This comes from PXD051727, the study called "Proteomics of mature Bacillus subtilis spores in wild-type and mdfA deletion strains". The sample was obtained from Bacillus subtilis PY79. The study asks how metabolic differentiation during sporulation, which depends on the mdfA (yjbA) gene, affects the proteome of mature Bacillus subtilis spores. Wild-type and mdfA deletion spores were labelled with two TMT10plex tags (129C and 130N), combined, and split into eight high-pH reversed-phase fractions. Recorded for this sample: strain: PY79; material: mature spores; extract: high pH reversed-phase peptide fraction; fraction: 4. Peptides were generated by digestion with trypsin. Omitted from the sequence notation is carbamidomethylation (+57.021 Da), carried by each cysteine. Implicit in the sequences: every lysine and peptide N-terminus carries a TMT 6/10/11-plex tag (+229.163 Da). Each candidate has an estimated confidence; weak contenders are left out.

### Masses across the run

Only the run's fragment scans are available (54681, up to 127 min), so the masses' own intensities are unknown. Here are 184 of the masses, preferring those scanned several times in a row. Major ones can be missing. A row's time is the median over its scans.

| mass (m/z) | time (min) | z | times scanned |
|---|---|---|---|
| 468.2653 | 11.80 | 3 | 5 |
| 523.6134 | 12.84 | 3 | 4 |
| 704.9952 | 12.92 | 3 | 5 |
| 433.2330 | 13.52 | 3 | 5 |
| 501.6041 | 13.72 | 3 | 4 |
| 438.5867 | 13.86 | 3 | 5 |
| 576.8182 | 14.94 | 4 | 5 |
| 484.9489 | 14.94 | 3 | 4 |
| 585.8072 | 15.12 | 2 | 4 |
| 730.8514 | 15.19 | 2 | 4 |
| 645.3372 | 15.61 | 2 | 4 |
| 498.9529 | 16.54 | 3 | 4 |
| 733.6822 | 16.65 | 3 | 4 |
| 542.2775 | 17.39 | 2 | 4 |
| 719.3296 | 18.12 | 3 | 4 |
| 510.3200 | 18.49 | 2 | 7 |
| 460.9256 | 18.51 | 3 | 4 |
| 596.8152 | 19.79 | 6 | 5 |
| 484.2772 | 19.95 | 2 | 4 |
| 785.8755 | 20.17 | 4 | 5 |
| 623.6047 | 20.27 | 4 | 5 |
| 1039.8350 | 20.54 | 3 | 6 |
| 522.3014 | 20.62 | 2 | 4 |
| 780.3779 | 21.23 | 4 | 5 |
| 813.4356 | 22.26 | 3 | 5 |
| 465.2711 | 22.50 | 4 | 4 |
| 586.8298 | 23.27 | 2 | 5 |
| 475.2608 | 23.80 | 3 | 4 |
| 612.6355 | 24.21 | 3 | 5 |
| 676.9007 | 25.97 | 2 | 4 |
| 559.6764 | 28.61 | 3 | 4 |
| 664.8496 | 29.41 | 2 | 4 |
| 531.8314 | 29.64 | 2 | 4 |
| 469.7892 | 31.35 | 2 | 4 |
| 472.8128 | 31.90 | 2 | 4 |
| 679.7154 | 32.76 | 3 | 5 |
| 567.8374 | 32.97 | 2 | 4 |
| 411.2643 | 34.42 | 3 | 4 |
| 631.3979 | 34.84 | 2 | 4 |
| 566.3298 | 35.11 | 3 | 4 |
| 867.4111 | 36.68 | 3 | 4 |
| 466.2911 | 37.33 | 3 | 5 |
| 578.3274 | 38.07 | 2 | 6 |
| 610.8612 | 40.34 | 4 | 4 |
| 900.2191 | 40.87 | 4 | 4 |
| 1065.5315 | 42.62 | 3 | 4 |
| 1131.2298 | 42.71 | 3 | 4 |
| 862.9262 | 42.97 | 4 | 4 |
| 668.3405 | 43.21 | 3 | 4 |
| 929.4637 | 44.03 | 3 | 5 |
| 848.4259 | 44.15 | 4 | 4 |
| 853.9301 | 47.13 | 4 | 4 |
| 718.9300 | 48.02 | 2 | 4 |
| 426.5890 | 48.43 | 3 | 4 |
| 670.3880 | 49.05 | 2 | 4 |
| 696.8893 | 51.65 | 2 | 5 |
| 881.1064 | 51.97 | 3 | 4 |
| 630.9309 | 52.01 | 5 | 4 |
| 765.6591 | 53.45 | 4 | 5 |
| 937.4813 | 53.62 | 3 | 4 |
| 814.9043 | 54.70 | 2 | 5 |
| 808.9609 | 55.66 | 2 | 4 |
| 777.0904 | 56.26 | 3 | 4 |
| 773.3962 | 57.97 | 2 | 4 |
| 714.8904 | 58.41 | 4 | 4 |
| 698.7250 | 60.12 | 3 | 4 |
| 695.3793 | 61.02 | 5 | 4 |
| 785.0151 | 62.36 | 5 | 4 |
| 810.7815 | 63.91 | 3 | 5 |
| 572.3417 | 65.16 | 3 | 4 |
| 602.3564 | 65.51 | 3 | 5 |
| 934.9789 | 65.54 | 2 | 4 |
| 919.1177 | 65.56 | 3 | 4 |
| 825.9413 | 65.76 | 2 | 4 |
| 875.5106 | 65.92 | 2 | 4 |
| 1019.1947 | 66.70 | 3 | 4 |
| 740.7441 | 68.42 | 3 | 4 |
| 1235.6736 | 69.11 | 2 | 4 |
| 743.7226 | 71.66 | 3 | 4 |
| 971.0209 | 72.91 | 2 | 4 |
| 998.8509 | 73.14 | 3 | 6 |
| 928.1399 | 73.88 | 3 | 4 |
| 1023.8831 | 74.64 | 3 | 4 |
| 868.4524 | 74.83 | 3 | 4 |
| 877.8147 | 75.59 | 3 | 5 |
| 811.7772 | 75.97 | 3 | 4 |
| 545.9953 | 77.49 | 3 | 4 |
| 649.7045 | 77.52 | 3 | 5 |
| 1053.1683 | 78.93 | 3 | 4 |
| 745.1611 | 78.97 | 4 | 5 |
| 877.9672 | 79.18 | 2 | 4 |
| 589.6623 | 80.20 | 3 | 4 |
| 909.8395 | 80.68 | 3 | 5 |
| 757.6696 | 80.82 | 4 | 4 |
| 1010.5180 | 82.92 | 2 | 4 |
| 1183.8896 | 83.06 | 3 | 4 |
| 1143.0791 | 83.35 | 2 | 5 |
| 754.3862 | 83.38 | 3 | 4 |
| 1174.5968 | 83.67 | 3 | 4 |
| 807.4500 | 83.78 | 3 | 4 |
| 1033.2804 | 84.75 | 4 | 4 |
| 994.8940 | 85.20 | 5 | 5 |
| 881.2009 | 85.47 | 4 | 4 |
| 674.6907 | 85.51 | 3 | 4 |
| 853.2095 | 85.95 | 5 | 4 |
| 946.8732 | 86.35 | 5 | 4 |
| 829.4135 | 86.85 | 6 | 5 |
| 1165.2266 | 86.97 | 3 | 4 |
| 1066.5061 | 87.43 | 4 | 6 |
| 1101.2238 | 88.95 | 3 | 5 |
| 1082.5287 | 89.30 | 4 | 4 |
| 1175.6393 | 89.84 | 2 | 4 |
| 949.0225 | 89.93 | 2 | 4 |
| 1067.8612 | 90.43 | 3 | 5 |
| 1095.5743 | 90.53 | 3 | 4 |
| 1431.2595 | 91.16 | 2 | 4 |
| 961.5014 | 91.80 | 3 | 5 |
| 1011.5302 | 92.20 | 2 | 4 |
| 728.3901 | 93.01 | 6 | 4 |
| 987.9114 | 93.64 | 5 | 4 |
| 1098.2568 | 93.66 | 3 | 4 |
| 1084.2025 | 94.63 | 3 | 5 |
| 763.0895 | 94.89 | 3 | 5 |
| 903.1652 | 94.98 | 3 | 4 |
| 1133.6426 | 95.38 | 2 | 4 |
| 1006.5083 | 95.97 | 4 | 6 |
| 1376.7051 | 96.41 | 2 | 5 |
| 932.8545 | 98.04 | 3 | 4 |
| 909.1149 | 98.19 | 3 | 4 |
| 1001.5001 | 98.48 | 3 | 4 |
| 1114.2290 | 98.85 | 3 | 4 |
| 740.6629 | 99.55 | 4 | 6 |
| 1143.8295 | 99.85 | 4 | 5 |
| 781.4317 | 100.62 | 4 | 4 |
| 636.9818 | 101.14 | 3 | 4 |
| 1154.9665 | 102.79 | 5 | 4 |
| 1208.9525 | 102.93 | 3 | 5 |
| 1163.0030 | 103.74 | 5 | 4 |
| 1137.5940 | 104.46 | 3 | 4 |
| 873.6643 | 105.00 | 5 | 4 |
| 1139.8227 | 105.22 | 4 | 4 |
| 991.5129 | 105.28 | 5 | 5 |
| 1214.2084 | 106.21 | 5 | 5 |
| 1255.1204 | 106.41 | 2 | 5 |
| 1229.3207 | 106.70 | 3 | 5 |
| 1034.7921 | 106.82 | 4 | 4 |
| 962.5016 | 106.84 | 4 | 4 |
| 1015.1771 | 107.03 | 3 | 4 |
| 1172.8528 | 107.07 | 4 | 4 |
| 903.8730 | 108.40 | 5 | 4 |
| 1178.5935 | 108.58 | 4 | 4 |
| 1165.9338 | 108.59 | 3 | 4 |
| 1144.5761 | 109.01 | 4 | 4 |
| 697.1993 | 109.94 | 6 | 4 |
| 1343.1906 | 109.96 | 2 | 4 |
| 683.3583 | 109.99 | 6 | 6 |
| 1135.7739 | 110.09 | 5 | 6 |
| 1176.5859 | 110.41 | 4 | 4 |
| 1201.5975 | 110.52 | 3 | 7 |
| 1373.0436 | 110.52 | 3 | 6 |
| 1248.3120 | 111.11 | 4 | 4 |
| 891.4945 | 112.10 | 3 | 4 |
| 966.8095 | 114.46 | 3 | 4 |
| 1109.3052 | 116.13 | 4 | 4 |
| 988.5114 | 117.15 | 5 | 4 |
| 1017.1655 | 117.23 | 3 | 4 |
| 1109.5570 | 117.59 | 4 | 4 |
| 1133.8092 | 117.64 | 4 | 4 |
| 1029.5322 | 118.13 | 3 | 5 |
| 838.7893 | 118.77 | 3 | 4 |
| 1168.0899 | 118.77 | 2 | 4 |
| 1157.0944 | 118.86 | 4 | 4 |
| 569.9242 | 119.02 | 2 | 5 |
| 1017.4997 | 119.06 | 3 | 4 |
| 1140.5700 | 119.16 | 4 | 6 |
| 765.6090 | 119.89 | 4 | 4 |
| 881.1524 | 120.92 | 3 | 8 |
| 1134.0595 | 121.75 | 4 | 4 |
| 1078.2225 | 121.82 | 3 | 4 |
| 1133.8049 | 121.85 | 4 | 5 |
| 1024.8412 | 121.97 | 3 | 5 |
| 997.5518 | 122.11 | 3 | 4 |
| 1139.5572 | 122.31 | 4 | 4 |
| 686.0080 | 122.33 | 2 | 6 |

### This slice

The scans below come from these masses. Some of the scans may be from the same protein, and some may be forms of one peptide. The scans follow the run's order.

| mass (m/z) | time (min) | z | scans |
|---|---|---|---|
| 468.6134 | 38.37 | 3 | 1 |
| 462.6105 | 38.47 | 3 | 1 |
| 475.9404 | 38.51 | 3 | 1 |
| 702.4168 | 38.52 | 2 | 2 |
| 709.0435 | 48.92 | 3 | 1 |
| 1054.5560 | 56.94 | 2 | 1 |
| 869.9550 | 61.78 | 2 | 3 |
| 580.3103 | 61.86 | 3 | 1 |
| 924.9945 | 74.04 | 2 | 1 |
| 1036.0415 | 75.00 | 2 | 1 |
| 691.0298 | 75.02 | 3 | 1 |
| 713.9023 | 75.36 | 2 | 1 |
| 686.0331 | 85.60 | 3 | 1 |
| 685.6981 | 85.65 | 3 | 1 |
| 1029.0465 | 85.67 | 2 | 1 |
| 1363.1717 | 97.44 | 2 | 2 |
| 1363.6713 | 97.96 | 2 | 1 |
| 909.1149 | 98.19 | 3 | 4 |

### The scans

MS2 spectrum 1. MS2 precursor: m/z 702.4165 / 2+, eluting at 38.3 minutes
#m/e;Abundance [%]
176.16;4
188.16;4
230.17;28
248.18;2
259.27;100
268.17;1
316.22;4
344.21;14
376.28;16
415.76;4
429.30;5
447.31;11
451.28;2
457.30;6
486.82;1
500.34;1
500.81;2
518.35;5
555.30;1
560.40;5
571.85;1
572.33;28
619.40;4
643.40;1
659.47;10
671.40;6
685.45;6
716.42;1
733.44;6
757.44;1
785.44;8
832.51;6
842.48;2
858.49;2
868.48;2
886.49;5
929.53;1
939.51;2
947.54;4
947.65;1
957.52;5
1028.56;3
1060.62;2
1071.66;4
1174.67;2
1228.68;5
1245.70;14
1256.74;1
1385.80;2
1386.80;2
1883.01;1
Match: NLDVNTAAK 99%
Fragment matches:
230.17 tag ion
316.22 a1
344.21 b1
376.28 y1
429.30 a2
447.31 y2
457.30 b2
500.34 y3-H2O
518.35 y3
555.30 b3-NH3
572.33 b3
619.40 y4
643.40 a4
671.40 b4
716.42 y5-NH3
733.44 y5
757.44 a5
785.44 b5
832.51 y6
858.49 a6
868.48 b6-H2O
886.49 b6
929.53 y7-H2O
939.51 b7-H2O
947.54 y7
957.52 b7
1028.56 b8
1060.62 y8

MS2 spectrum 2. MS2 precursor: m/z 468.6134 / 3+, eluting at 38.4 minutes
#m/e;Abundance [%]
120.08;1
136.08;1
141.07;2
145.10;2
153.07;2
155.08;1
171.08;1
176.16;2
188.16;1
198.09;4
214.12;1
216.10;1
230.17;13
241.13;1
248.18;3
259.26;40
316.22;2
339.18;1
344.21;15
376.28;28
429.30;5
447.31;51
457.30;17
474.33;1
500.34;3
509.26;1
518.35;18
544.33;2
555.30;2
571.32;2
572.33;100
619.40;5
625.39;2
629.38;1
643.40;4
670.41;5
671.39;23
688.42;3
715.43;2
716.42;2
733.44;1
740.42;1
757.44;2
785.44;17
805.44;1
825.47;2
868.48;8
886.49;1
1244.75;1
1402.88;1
The same neutral mass as scan 1, at another charge and at about the same time. Shared peaks include that scan's b4, b5, b6, y1, y2, y3, y4 and y5.
Match: NLDVNTAAK 99%
Fragment matches:
198.09 internal NT-H2O
214.12 internal VN
216.10 internal NT
230.17 tag ion
316.22 a1
344.21 b1
376.28 y1
429.30 a2
447.31 y2
457.30 b2
500.34 y3-H2O
518.35 y3
544.33 a3
555.30 b3-NH3
572.33 b3
619.40 y4
643.40 a4
671.39 b4
715.43 y5-H2O
716.42 y5-NH3
733.44 y5
757.44 a5
785.44 b5
868.48 b6-H2O
886.49 b6

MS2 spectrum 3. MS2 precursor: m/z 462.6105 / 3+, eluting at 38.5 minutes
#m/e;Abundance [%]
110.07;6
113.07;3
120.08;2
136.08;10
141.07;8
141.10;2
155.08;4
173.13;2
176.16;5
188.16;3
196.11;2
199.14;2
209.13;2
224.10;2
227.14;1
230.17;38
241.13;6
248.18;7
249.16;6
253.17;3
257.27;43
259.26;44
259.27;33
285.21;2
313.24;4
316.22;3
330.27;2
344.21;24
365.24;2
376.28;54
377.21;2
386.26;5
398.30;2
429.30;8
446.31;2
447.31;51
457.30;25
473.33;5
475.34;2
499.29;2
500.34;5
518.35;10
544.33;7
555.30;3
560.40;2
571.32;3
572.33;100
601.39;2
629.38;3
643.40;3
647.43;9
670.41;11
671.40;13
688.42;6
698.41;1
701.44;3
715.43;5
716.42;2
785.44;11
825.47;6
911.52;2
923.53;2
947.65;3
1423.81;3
Against scan 2, this peptide measures about 18.01 Da lighter. Shared peaks include that scan's b1, b2, b3, b4, b5, y1, y2 and y3. Shifted by that mass: scan 2's y4 to 601.39, y5 to 715.43.
Match: NLDVNT(-h2o)AAK 90%
Fragment matches:
155.08 internal T(-h2o)A
230.17 tag ion
316.22 a1
344.21 b1
376.28 y1
429.30 a2
447.31 y2
457.30 b2
500.34 y3-H2O
518.35 y3
544.33 a3
555.30 b3-NH3
572.33 b3
601.39 y4
643.40 a4
671.40 b4
698.41 y5-NH3
715.43 y5
785.44 b5
911.52 y7-H2O

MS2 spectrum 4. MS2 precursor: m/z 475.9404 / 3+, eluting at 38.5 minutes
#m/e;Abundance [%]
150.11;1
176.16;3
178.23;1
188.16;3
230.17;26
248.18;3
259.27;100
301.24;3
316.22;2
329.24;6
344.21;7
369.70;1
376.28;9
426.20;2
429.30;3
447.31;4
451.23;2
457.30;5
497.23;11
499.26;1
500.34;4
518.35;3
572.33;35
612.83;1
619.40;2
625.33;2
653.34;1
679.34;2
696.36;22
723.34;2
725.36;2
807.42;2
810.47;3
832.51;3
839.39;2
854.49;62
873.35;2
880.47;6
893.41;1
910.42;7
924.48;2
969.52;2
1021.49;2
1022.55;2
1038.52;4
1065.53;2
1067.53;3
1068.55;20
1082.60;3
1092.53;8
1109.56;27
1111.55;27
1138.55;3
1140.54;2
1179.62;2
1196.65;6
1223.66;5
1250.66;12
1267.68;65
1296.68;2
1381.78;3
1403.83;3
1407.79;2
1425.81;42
Match: NLDVNTAAK, carrying a sodium ion in place of a proton (+21.982 Da) at an undetermined site 40%
Fragment matches:
230.17 tag ion
316.22 a1
344.21 b1
376.28 y1
429.30 a2
447.31 y2
457.30 b2
500.34 y3-H2O
518.35 y3
619.40 y4
807.42 b5
832.51 y6
969.52 y7
1082.60 y8
1425.81 parent

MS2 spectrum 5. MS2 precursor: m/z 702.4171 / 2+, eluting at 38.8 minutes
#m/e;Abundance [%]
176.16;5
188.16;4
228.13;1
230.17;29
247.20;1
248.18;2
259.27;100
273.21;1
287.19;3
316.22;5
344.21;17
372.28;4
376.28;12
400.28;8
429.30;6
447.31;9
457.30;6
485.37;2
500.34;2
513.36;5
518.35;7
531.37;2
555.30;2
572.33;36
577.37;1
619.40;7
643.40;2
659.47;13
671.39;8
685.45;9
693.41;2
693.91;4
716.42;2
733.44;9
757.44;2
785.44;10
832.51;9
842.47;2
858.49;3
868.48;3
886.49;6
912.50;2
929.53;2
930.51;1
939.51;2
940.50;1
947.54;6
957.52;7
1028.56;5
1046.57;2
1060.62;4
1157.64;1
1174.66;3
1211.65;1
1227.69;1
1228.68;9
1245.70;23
The same precursor as scan 1. Recurring here: scan 1's y1, y2, y3, y4, y5, y6, y7 and y8.
Match: NLDVNTAAK 99%
Fragment matches:
230.17 tag ion
316.22 a1
344.21 b1
376.28 y1
429.30 a2
447.31 y2
457.30 b2
500.34 y3-H2O
518.35 y3
555.30 b3-NH3
572.33 b3
619.40 y4
643.40 a4
671.39 b4
693.41 parent-H2O++
693.91 parent-NH3++
716.42 y5-NH3
733.44 y5
757.44 a5
785.44 b5
832.51 y6
858.49 a6
868.48 b6-H2O
886.49 b6
929.53 y7-H2O
930.51 y7-NH3
939.51 b7-H2O
940.50 b7-NH3
947.54 y7
957.52 b7
1028.56 b8
1060.62 y8

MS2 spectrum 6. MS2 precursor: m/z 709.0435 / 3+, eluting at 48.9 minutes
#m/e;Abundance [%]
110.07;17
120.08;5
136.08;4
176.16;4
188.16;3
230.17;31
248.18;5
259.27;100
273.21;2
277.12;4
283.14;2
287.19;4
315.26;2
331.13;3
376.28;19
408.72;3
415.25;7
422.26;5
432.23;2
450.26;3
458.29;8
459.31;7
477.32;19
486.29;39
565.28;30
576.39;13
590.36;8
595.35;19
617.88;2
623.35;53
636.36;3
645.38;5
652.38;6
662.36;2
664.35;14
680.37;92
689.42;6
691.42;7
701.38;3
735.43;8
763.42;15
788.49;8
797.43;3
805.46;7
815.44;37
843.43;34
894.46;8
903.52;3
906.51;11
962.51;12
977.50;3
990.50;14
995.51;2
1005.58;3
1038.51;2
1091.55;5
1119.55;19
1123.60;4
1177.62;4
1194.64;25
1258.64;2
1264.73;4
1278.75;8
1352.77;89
Match: GAGAHGYFEVTNDVTK isolated at M+1 99%
Fragment matches:
110.07 H immonium
120.08 F immonium
136.08 Y immonium
230.17 tag ion
277.12 internal FE
287.19 b1
331.13 internal TND
376.28 y1
415.25 b3
458.29 a4
459.31 y2-H2O
477.32 y2
486.29 b4
576.39 y3
595.35 a5
623.35 b5
652.38 a6
662.36 b6-H2O
680.37 b6
691.42 y4
805.46 y5
815.44 a7
843.43 b7
906.51 y6
962.51 a8
990.50 b8
1005.58 y7
1091.55 a9
1119.55 b9

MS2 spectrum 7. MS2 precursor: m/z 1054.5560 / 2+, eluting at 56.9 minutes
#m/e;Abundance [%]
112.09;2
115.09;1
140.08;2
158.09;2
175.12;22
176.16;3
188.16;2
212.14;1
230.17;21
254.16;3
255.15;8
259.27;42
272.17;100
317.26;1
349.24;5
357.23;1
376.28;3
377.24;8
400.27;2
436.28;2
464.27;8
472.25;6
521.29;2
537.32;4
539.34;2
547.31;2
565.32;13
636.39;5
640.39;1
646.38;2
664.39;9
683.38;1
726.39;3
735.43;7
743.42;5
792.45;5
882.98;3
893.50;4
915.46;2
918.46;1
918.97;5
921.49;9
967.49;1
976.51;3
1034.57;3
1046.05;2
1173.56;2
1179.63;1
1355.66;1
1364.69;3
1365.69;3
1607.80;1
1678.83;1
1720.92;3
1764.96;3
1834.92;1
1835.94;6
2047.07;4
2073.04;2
Match: FSTVAGELGSADTVRDPR isolated at M+1 99%
Fragment matches:
112.09 R-NH3 immonium
158.09 y1-NH3
175.12 y1
230.17 tag ion
254.16 y2-H2O
255.15 y2-NH3
272.17 y2
349.24 a1
357.23 internal TVR
377.24 b1
436.28 a2
464.27 b2
472.25 internal DTVR
537.32 a3
547.31 b3-H2O
565.32 b3
636.39 a4
646.38 b4-H2O
664.39 b4
726.39 y6-NH3
735.43 b5
743.42 y6
792.45 b6
893.50 a7
918.46 b16++
918.97 b16++ iso1
921.49 b7
1034.57 b8
1355.66 y13-NH3
1364.69 b12
1365.69 b12 iso1
1720.92 b15
1835.94 b16

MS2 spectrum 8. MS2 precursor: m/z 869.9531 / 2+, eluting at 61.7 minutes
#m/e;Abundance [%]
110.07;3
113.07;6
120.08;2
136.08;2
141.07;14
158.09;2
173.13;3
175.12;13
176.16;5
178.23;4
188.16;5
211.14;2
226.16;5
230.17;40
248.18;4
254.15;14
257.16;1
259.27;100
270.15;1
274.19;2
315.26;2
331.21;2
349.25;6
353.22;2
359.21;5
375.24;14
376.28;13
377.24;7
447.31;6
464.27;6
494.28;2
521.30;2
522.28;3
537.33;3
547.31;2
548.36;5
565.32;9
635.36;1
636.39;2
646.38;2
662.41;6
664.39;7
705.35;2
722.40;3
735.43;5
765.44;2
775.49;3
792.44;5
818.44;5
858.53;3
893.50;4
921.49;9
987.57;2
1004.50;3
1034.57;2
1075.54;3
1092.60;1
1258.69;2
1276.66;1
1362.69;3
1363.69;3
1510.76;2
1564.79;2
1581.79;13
Match: FSTVAGELGSADTVR 90%
Fragment matches:
120.08 F immonium
158.09 y1-NH3
175.12 y1
230.17 tag ion
257.16 y2-NH3
274.19 y2
349.25 a1
375.24 y3
377.24 b1
464.27 b2
537.33 a3
547.31 b3-H2O
565.32 b3
636.39 a4
646.38 b4-H2O
664.39 b4
705.35 y7
735.43 b5
792.44 b6
818.44 y8
893.50 a7
921.49 b7
1004.50 y10
1034.57 b8
1075.54 y11
1362.69 y14
1363.69 y14 iso1

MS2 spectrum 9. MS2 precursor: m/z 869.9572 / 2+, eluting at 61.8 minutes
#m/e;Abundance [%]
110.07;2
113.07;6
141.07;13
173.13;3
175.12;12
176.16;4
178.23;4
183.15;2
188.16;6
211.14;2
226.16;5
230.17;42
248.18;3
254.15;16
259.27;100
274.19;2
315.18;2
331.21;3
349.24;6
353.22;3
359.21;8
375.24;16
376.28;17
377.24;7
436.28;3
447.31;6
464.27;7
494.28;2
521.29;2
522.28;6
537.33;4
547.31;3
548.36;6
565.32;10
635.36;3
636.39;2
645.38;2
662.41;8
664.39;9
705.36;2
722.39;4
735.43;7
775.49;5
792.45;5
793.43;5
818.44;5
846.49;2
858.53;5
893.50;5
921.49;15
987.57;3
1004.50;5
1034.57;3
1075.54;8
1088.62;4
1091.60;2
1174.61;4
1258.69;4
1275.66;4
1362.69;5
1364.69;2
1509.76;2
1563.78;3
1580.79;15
The same precursor as scan 8 and at about the same time. Shared peaks include scan 8's y1, y2, y3, y7, y8, y10, y11 and y14.
Match: FSTVAGELGSADTVR 90%
Fragment matches:
175.12 y1
230.17 tag ion
274.19 y2
349.24 a1
375.24 y3
377.24 b1
436.28 a2
464.27 b2
537.33 a3
547.31 b3-H2O
565.32 b3
636.39 a4
664.39 b4
705.36 y7
735.43 b5
792.45 b6
818.44 y8
893.50 a7
921.49 b7
1004.50 y10
1034.57 b8
1075.54 y11
1091.60 b9
1174.61 y12
1275.66 y13
1362.69 y14
1364.69 b12

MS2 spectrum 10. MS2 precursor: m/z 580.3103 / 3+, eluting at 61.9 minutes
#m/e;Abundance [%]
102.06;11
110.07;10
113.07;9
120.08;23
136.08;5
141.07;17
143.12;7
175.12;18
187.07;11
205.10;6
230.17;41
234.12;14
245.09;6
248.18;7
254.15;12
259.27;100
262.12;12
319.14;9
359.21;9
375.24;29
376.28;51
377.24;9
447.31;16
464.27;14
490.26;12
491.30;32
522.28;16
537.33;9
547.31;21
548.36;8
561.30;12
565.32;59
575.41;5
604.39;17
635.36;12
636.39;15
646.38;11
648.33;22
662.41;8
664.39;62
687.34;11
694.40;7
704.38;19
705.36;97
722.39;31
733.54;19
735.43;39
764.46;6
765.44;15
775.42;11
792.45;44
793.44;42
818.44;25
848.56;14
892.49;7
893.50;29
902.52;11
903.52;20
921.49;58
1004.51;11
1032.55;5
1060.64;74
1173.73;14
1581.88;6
The same neutral mass as scan 9, at another charge and at about the same time. Recurring here: that scan's b5, b6, b7, y1, y3, y7, y8 and y10.
Match: FSTVAGELGSADTVR 99%
Fragment matches:
102.06 E immonium
120.08 F immonium
175.12 y1
187.07 internal GE
230.17 tag ion
375.24 y3
377.24 b1
464.27 b2
490.26 y4
537.33 a3
547.31 b3-H2O
561.30 y5
565.32 b3
636.39 a4
646.38 b4-H2O
648.33 y6
664.39 b4
687.34 y7-H2O
705.36 y7
735.43 b5
764.46 a6
792.45 b6
818.44 y8
893.50 a7
921.49 b7
1004.51 y10
Likely co-fragmented peptide: EYLSAVNQLDK, 3+, precursor 580.00. Ions: y1 376.28, y2 491.30, b2 522.28, y3 604.39, b3 635.36, b4 722.39, b5 793.44, b6 892.49

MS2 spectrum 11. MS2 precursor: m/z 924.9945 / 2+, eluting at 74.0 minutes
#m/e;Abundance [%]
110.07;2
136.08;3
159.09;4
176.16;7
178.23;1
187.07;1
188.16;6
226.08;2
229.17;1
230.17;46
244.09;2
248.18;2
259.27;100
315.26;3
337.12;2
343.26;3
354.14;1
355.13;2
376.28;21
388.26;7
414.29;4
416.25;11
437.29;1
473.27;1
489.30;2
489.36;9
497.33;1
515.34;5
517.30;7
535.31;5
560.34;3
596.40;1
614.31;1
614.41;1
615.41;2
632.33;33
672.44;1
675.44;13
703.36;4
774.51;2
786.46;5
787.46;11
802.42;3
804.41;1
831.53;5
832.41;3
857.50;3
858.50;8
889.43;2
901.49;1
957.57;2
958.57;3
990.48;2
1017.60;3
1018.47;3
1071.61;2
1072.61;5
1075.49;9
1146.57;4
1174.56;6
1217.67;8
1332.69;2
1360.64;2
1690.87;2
Match: WTN(deam)AEGEGVWIK 99%
Fragment matches:
159.09 W immonium
226.08 internal GEG-H2O
230.17 tag ion
244.09 internal GEG
376.28 y1
388.26 a1
416.25 b1
489.30 a2
489.36 y2
517.30 b2
614.31 b3-H2O
632.33 b3
675.44 y3
703.36 b4
774.51 y4
804.41 a5
831.53 y5
832.41 b5
889.43 b6
990.48 a7
1017.60 y7
1018.47 b7
1075.49 b8
1146.57 a9
1174.56 b9
1217.67 y9
1360.64 b10

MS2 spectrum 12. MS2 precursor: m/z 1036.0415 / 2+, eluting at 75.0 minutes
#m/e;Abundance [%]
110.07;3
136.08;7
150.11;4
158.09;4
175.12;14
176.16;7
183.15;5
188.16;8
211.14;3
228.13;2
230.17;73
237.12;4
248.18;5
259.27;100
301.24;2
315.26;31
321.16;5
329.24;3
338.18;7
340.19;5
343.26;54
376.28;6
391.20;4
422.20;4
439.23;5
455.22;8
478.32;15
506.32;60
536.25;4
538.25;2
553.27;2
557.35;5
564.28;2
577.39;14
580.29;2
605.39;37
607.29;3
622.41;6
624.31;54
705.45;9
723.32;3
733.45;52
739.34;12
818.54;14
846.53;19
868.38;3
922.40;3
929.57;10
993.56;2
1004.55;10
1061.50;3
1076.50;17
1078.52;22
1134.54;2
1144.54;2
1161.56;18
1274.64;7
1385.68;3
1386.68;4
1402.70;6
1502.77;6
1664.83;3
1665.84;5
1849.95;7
Match: LYVQIM(ox)PLEDANTYR 99%
Fragment matches:
136.08 Y immonium
158.09 y1-NH3
175.12 y1
183.15 internal PL-CO
211.14 internal PL
228.13 internal VQ
230.17 tag ion
315.26 a1
321.16 y2-NH3
338.18 y2
340.19 internal PLE
343.26 b1
391.20 internal YVQ
422.20 y3-NH3
439.23 y3
455.22 internal PLED
478.32 a2
506.32 b2
536.25 y4-NH3
553.27 y4
577.39 a3
605.39 b3
607.29 y5-NH3
624.31 y5
705.45 a4
733.45 b4
739.34 y6
818.54 a5
846.53 b5
868.38 y7
929.57 b6-CH4SO
993.56 b6
1061.50 y9-NH3
1078.52 y9
1161.56 y10-CH4SO
1274.64 y11-CH4SO
1402.70 y12-CH4SO
1664.83 y14-CH4SO
1665.84 y14-CH4SO iso1

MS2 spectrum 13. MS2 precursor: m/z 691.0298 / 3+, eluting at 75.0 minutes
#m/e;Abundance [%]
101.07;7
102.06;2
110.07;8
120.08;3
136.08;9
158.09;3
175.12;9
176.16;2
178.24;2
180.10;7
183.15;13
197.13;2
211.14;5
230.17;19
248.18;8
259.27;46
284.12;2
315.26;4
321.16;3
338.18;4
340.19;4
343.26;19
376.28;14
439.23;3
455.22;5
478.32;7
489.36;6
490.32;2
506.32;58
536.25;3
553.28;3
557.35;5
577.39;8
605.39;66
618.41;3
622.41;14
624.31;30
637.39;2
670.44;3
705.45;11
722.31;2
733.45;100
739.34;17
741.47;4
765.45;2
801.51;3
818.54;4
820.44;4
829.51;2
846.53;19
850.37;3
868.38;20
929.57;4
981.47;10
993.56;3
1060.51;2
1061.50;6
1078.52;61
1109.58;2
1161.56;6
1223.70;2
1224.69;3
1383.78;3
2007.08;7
The same neutral mass as scan 12, in a different charge state and at about the same time. Shared peaks include that scan's y1, y2, y3, y4, y5, y6, y7 and y9.
Match: LYVQIM(ox)PLEDANTYR 99%
Fragment matches:
101.07 Q immonium
102.06 E immonium
136.08 Y immonium
158.09 y1-NH3
175.12 y1
183.15 internal PL-CO
211.14 internal PL
230.17 tag ion
315.26 a1
321.16 y2-NH3
338.18 y2
340.19 internal PLE
343.26 b1
439.23 y3
455.22 internal PLED
478.32 a2
506.32 b2
536.25 y4-NH3
553.28 y4
577.39 a3
605.39 b3
624.31 y5
705.45 a4
722.31 y6-NH3
733.45 b4
739.34 y6
818.54 a5
829.51 b5-NH3
846.53 b5
850.37 y7-H2O
868.38 y7
929.57 b6-CH4SO
981.47 y8
993.56 b6
1060.51 y9-H2O
1061.50 y9-NH3
1078.52 y9
1161.56 y10-CH4SO
1383.78 b10-CH4SO

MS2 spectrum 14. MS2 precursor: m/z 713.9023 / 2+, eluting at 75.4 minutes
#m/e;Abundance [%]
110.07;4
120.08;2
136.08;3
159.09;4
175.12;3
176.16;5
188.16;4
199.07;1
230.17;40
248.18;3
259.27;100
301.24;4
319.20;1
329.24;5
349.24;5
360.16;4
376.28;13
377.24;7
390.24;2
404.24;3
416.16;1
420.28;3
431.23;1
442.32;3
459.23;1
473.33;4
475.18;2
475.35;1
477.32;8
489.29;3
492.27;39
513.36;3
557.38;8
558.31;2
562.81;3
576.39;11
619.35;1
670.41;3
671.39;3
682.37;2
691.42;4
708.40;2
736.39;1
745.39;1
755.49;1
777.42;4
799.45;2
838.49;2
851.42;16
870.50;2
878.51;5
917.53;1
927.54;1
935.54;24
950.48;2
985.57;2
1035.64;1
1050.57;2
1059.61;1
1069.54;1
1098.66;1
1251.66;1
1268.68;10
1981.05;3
Match: FDPFDVTK 99%
Fragment matches:
120.08 F immonium
230.17 tag ion
349.24 a1
360.16 internal DPF
376.28 y1
377.24 b1
459.23 internal PFDV
475.18 internal DPFD
477.32 y2
492.27 b2
576.39 y3
691.42 y4
708.40 a4
736.39 b4
838.49 y5
851.42 b5
917.53 y6-H2O
935.54 y6
950.48 b6
1050.57 y7

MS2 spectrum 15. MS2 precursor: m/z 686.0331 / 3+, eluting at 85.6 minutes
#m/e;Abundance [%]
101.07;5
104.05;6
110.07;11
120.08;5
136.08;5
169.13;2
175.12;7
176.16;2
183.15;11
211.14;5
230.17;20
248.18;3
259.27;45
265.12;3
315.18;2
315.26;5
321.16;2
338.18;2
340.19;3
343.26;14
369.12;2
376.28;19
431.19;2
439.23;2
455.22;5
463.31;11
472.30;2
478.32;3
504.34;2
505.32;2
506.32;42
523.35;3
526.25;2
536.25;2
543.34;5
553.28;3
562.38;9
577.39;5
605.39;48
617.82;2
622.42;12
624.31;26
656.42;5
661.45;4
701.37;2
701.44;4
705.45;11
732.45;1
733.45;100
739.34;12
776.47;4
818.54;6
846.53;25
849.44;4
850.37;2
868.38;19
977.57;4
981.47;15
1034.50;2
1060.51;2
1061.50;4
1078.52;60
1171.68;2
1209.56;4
Match: LYVQIMPLEDANTYR isolated at M+1 99%
Fragment matches:
101.07 Q immonium
104.05 M immonium
136.08 Y immonium
175.12 y1
183.15 internal PL-CO
211.14 internal PL
230.17 tag ion
265.12 internal TY
315.26 a1
321.16 y2-NH3
338.18 y2
340.19 internal PLE
343.26 b1
439.23 y3
455.22 internal PLED
478.32 a2
506.32 b2
526.25 internal PLEDA
536.25 y4-NH3
553.28 y4
577.39 a3
605.39 b3
624.31 y5
705.45 a4
733.45 b4
739.34 y6
818.54 a5
846.53 b5
850.37 y7-H2O
868.38 y7
977.57 b6
981.47 y8
1060.51 y9-H2O
1061.50 y9-NH3
1078.52 y9
1209.56 y10

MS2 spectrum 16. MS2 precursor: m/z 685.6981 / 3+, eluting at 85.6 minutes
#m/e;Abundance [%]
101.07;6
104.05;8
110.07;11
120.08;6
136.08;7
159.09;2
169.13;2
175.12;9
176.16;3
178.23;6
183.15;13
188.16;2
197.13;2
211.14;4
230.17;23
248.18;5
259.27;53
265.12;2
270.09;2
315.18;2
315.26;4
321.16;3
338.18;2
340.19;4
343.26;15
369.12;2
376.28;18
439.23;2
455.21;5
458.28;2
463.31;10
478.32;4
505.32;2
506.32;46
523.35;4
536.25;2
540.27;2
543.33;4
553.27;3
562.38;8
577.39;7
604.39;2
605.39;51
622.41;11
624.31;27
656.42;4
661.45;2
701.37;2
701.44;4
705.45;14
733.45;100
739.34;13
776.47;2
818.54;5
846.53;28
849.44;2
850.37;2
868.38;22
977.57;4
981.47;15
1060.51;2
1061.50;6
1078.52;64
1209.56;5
Compared with scan 13, the neutral mass is about 16.00 Da lighter. The peaks in common include that scan's y2, y3, y4, y5, y6, y7, y8 and y9. Shifted by that mass: that scan's b6 to 977.57.
Match: LYVQIMPLEDANTYR 99%
Fragment matches:
101.07 Q immonium
104.05 M immonium
136.08 Y immonium
175.12 y1
183.15 internal PL-CO
211.14 internal PL
230.17 tag ion
265.12 internal TY
315.26 a1
321.16 y2-NH3
338.18 y2
340.19 internal PLE
343.26 b1
439.23 y3
455.21 internal PLED
478.32 a2
506.32 b2
536.25 y4-NH3
553.27 y4
577.39 a3
605.39 b3
624.31 y5
705.45 a4
733.45 b4
739.34 y6
818.54 a5
846.53 b5
850.37 y7-H2O
868.38 y7
977.57 b6
981.47 y8
1060.51 y9-H2O
1061.50 y9-NH3
1078.52 y9
1209.56 y10

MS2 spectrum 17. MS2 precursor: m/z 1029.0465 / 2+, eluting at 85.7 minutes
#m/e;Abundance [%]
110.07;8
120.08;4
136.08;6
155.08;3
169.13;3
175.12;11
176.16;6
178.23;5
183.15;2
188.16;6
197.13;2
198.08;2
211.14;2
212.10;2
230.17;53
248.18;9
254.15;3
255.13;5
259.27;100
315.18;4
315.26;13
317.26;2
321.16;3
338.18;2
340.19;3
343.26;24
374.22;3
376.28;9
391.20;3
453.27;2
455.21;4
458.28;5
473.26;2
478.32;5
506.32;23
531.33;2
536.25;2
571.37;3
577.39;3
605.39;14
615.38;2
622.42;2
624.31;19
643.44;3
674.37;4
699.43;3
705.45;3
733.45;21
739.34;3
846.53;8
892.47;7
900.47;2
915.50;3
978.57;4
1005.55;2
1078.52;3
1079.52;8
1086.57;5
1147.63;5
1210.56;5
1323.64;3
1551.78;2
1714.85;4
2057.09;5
Match: LYVQIMPLEDANTYR isolated at M+2 99%
Fragment matches:
136.08 Y immonium
175.12 y1
230.17 tag ion
315.26 a1
321.16 y2-NH3
338.18 y2
340.19 internal PLE
343.26 b1
391.20 internal YVQ
455.21 internal PLED
478.32 a2
506.32 b2
536.25 y4-NH3
577.39 a3
605.39 b3
624.31 y5
705.45 a4
733.45 b4
739.34 y6
846.53 b5
1078.52 y9
1079.52 y9 iso1

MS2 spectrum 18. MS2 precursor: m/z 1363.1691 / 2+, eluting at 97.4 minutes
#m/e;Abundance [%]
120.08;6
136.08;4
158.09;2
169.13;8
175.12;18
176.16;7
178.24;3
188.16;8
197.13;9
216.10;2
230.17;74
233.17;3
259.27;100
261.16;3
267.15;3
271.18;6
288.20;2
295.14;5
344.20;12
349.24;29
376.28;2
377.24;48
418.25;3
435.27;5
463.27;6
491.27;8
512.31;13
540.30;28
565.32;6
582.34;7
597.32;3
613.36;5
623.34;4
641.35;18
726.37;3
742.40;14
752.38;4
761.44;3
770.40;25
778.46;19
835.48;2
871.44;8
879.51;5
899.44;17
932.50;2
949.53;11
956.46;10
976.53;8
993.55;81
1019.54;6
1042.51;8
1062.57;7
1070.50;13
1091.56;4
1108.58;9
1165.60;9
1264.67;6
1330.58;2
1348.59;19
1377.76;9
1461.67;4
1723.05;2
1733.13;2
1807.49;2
Match: FYTEEGNYDIVGN(deam)NTPVFFIR 98%
Fragment matches:
120.08 F immonium
136.08 Y immonium
158.09 y1-NH3
169.13 internal PV-CO
175.12 y1
197.13 internal PV
216.10 internal NT
230.17 tag ion
233.17 internal FI-CO
261.16 internal FI
267.15 internal FF-CO
271.18 y2-NH3
288.20 y2
295.14 internal FF
344.20 internal PVF
349.24 a1
377.24 b1
418.25 y3-NH3
435.27 y3
491.27 internal PVFF
512.31 a2
540.30 b2
565.32 y4-NH3
582.34 y4
613.36 a3
623.34 b3-H2O
641.35 b3
742.40 a4
752.38 b4-H2O
761.44 y6-NH3
770.40 b4
778.46 y6
871.44 a5
879.51 y7
899.44 b5
956.46 b6
976.53 y8-NH3
993.55 y8
1042.51 a7
1070.50 b7
1091.56 y9-NH3
1108.58 y9
1165.60 y10
1264.67 y11
1330.58 b9-H2O
1348.59 b9
1377.76 y12
1461.67 b10

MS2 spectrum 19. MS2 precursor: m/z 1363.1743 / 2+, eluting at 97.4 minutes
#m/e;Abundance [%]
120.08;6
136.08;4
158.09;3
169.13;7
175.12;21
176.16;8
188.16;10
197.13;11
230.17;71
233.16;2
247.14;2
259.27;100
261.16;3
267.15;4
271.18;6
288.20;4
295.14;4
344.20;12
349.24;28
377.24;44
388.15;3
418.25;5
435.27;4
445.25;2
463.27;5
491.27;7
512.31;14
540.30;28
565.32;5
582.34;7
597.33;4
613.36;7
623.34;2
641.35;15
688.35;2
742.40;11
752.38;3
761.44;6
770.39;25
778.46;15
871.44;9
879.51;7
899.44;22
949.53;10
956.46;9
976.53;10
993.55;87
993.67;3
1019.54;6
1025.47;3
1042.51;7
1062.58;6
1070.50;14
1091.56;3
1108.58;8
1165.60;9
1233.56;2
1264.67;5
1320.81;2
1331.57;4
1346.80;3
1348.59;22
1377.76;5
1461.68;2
The same precursor as scan 18 and at about the same time. The peaks in common include scan 18's y4, y6, y7, y8, y9, y10, y11 and y12.
Match: FYTEEGNYDIVGN(deam)NTPVFFIR 98%
Fragment matches:
120.08 F immonium
136.08 Y immonium
158.09 y1-NH3
169.13 internal PV-CO
175.12 y1
197.13 internal PV
230.17 tag ion
233.16 internal FI-CO
247.14 internal VF
261.16 internal FI
267.15 internal FF-CO
271.18 y2-NH3
288.20 y2
295.14 internal FF
344.20 internal PVF
349.24 a1
377.24 b1
388.15 internal GN(deam)NT
418.25 y3-NH3
435.27 y3
445.25 internal TPVF
491.27 internal PVFF
512.31 a2
540.30 b2
565.32 y4-NH3
582.34 y4
613.36 a3
623.34 b3-H2O
641.35 b3
742.40 a4
752.38 b4-H2O
761.44 y6-NH3
770.39 b4
778.46 y6
871.44 a5
879.51 y7
899.44 b5
956.46 b6
976.53 y8-NH3
993.55 y8
1042.51 a7
1070.50 b7
1091.56 y9-NH3
1108.58 y9
1165.60 y10
1233.56 b8
1264.67 y11
1331.57 b9-NH3
1348.59 b9
1377.76 y12
1461.68 b10

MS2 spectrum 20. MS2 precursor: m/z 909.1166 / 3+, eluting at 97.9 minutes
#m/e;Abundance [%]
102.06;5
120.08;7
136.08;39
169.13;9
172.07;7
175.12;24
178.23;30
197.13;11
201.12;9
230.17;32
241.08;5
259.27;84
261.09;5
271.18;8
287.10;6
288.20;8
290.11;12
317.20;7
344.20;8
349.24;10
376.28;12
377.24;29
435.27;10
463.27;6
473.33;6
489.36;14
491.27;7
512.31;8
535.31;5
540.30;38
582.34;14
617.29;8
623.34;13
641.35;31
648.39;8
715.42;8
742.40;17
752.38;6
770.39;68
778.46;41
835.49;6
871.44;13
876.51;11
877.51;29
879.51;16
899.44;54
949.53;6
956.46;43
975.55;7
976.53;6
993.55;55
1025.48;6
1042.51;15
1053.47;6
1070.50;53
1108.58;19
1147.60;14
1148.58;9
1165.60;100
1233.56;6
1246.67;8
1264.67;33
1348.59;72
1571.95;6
The same neutral mass as scan 18, in a different charge state and at about the same time. Shared peaks include that scan's y3, y4, y6, y7, y8, y9, y10 and y11.
Match: FYTEEGNYDIVGN(deam)NTPVFFIR 99%
Fragment matches:
102.06 E immonium
120.08 F immonium
136.08 Y immonium
169.13 internal PV-CO
172.07 internal GN
175.12 y1
197.13 internal PV
230.17 tag ion
271.18 y2-NH3
287.10 internal GN(deam)N
288.20 y2
344.20 internal PVF
349.24 a1
377.24 b1
435.27 y3
491.27 internal PVFF
512.31 a2
540.30 b2
582.34 y4
623.34 b3-H2O
641.35 b3
742.40 a4
752.38 b4-H2O
770.39 b4
778.46 y6
871.44 a5
879.51 y7
899.44 b5
956.46 b6
975.55 y8-H2O
976.53 y8-NH3
993.55 y8
1042.51 a7
1053.47 b7-NH3
1070.50 b7
1108.58 y9
1147.60 y10-H2O
1148.58 y10-NH3
1165.60 y10
1233.56 b8
1246.67 y11-H2O
1264.67 y11
1348.59 b9

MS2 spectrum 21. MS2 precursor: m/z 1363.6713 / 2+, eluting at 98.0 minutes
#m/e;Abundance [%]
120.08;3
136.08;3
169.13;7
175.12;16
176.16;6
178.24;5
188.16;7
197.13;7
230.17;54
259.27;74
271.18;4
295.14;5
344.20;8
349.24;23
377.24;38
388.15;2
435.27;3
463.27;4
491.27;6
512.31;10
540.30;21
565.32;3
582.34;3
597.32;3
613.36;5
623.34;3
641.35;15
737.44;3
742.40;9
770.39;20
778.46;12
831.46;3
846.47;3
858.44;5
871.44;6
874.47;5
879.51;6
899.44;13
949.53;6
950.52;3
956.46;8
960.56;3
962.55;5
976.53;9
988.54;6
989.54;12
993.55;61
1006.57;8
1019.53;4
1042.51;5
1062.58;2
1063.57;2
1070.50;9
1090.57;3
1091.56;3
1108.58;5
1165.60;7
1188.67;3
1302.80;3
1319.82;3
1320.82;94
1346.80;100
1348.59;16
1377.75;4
Match: FYTEEGNYDIVGN(deam)NTPVFFIR isolated at M+1 90%
Fragment matches:
120.08 F immonium
136.08 Y immonium
169.13 internal PV-CO
175.12 y1
197.13 internal PV
230.17 tag ion
271.18 y2-NH3
295.14 internal FF
344.20 internal PVF
349.24 a1
377.24 b1
388.15 internal GN(deam)NT
435.27 y3
491.27 internal PVFF
512.31 a2
540.30 b2
565.32 y4-NH3
582.34 y4
613.36 a3
623.34 b3-H2O
641.35 b3
742.40 a4
770.39 b4
778.46 y6
871.44 a5
879.51 y7
899.44 b5
956.46 b6
976.53 y8-NH3
993.55 y8
1042.51 a7
1070.50 b7
1090.57 y9-H2O
1091.56 y9-NH3
1108.58 y9
1165.60 y10
1348.59 b9
1377.75 y12

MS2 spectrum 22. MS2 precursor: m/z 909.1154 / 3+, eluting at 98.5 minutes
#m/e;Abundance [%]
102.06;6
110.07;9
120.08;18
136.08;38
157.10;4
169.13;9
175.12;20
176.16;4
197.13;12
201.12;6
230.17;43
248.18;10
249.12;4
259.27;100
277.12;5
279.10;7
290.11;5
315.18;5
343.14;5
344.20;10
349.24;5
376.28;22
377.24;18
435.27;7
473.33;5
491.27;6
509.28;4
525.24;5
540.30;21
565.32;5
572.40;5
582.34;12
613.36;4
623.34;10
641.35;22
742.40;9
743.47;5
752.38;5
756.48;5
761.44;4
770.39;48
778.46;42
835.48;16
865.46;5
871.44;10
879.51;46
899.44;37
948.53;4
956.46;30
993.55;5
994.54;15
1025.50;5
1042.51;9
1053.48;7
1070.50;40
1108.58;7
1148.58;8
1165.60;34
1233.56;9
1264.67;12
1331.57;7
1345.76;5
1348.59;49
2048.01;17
The same neutral mass as scan 18, in a different charge state. A modification may sit on another residue here, which would move the fragments between the two sites. Recurring here: scan 18's y1, y3, y4, y6, y7, y9, y10 and y11.
Match: FYTEEGNYDIVGNN(deam)TPVFFIR 90%; alternatively FYTEEGNYDIVGN(deam)NTPVFFIR 5%
The doubt is over which residue is modified.
Fragment matches for the leading candidate:
102.06 E immonium
120.08 F immonium
136.08 Y immonium
157.10 internal VG
169.13 internal PV-CO
175.12 y1
197.13 internal PV
230.17 tag ion
279.10 internal YD
344.20 internal PVF
349.24 a1
377.24 b1
435.27 y3
491.27 internal PVFF
540.30 b2
565.32 y4-NH3
582.34 y4
613.36 a3
623.34 b3-H2O
641.35 b3
742.40 a4
752.38 b4-H2O
761.44 y6-NH3
770.39 b4
778.46 y6
871.44 a5
879.51 y7
899.44 b5
956.46 b6
994.54 y8
1042.51 a7
1053.48 b7-NH3
1070.50 b7
1108.58 y9
1148.58 y10-NH3
1165.60 y10
1233.56 b8
1264.67 y11
1331.57 b9-NH3
1348.59 b9

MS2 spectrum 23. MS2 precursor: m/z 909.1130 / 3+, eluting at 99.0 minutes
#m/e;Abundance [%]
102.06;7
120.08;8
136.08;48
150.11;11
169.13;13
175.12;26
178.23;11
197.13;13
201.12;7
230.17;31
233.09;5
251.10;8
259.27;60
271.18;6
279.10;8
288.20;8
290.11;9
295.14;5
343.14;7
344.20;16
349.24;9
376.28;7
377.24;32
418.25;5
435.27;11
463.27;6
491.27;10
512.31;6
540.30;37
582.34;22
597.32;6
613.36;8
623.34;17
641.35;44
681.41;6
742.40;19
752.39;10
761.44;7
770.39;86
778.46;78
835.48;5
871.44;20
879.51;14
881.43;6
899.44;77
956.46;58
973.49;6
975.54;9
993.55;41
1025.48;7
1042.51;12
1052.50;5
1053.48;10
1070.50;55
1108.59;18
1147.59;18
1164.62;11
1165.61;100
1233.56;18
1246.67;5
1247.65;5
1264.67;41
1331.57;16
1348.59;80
The same neutral mass as scan 18, at another charge, but 2 min later. Recurring here: that scan's y3, y4, y6, y7, y8, y9, y10 and y11.
Match: FYTEEGNYDIVGN(deam)NTPVFFIR 98%
Fragment matches:
102.06 E immonium
120.08 F immonium
136.08 Y immonium
169.13 internal PV-CO
175.12 y1
197.13 internal PV
230.17 tag ion
251.10 internal YD-CO
271.18 y2-NH3
279.10 internal YD
288.20 y2
295.14 internal FF
344.20 internal PVF
349.24 a1
377.24 b1
418.25 y3-NH3
435.27 y3
491.27 internal PVFF
512.31 a2
540.30 b2
582.34 y4
613.36 a3
623.34 b3-H2O
641.35 b3
681.41 y5
742.40 a4
752.39 b4-H2O
761.44 y6-NH3
770.39 b4
778.46 y6
871.44 a5
879.51 y7
881.43 b5-H2O
899.44 b5
956.46 b6
975.54 y8-H2O
993.55 y8
1042.51 a7
1052.50 b7-H2O
1053.48 b7-NH3
1070.50 b7
1108.59 y9
1147.59 y10-H2O
1165.61 y10
1233.56 b8
1246.67 y11-H2O
1247.65 y11-NH3
1264.67 y11
1331.57 b9-NH3
1348.59 b9

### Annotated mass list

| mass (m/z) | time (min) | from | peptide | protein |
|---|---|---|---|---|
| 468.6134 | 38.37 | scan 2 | NLDVNTAAK | katA |
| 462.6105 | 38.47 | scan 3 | NLDVNT(-h2o)AAK | katA |
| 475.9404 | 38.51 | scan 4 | NLDVNTAAK + a sodium ion in place of a proton (+21.982 Da) (site open) (only a guess) | katA, if the peptide is right |
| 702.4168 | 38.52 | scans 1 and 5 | NLDVNTAAK | katA |
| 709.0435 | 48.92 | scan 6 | GAGAHGYFEVTNDVTK isolated at M+1 | katA |
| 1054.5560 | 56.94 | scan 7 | FSTVAGELGSADTVRDPR isolated at M+1 | katA |
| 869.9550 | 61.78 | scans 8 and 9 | FSTVAGELGSADTVR | katA |
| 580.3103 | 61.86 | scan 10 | FSTVAGELGSADTVR | katA |
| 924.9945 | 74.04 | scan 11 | WTN(deam)AEGEGVWIK | katA |
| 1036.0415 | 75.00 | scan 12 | LYVQIM(ox)PLEDANTYR | katA |
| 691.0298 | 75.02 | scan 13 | LYVQIM(ox)PLEDANTYR | katA |
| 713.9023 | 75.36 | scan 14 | FDPFDVTK | katA |
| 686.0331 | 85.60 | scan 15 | LYVQIMPLEDANTYR isolated at M+1 | katA |
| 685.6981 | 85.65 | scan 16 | LYVQIMPLEDANTYR | katA |
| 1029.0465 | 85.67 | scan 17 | LYVQIMPLEDANTYR isolated at M+2 | katA |
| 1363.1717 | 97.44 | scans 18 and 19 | FYTEEGNYDIVGN(deam)NTPVFFIR | katA |
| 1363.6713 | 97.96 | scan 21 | FYTEEGNYDIVGN(deam)NTPVFFIR isolated at M+1 | katA |
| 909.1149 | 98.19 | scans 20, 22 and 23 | FYTEEGNYDIVGN(deam)NTPVFFIR | katA |

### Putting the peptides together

- Scans 1, 2, 3, 5, 6, 7, 8, 9, 10, 11, 12, 13, 14, 15, 16, 17, 18, 19, 20, 21, 22 and 23: 8 peptides of Vegetative catalase (katA, P26901). These scans cover residues 57-72, 92-109, 115-135, 201-212, 223-231 and 258-280 of its 483 residues. Scan 4 may belong here too.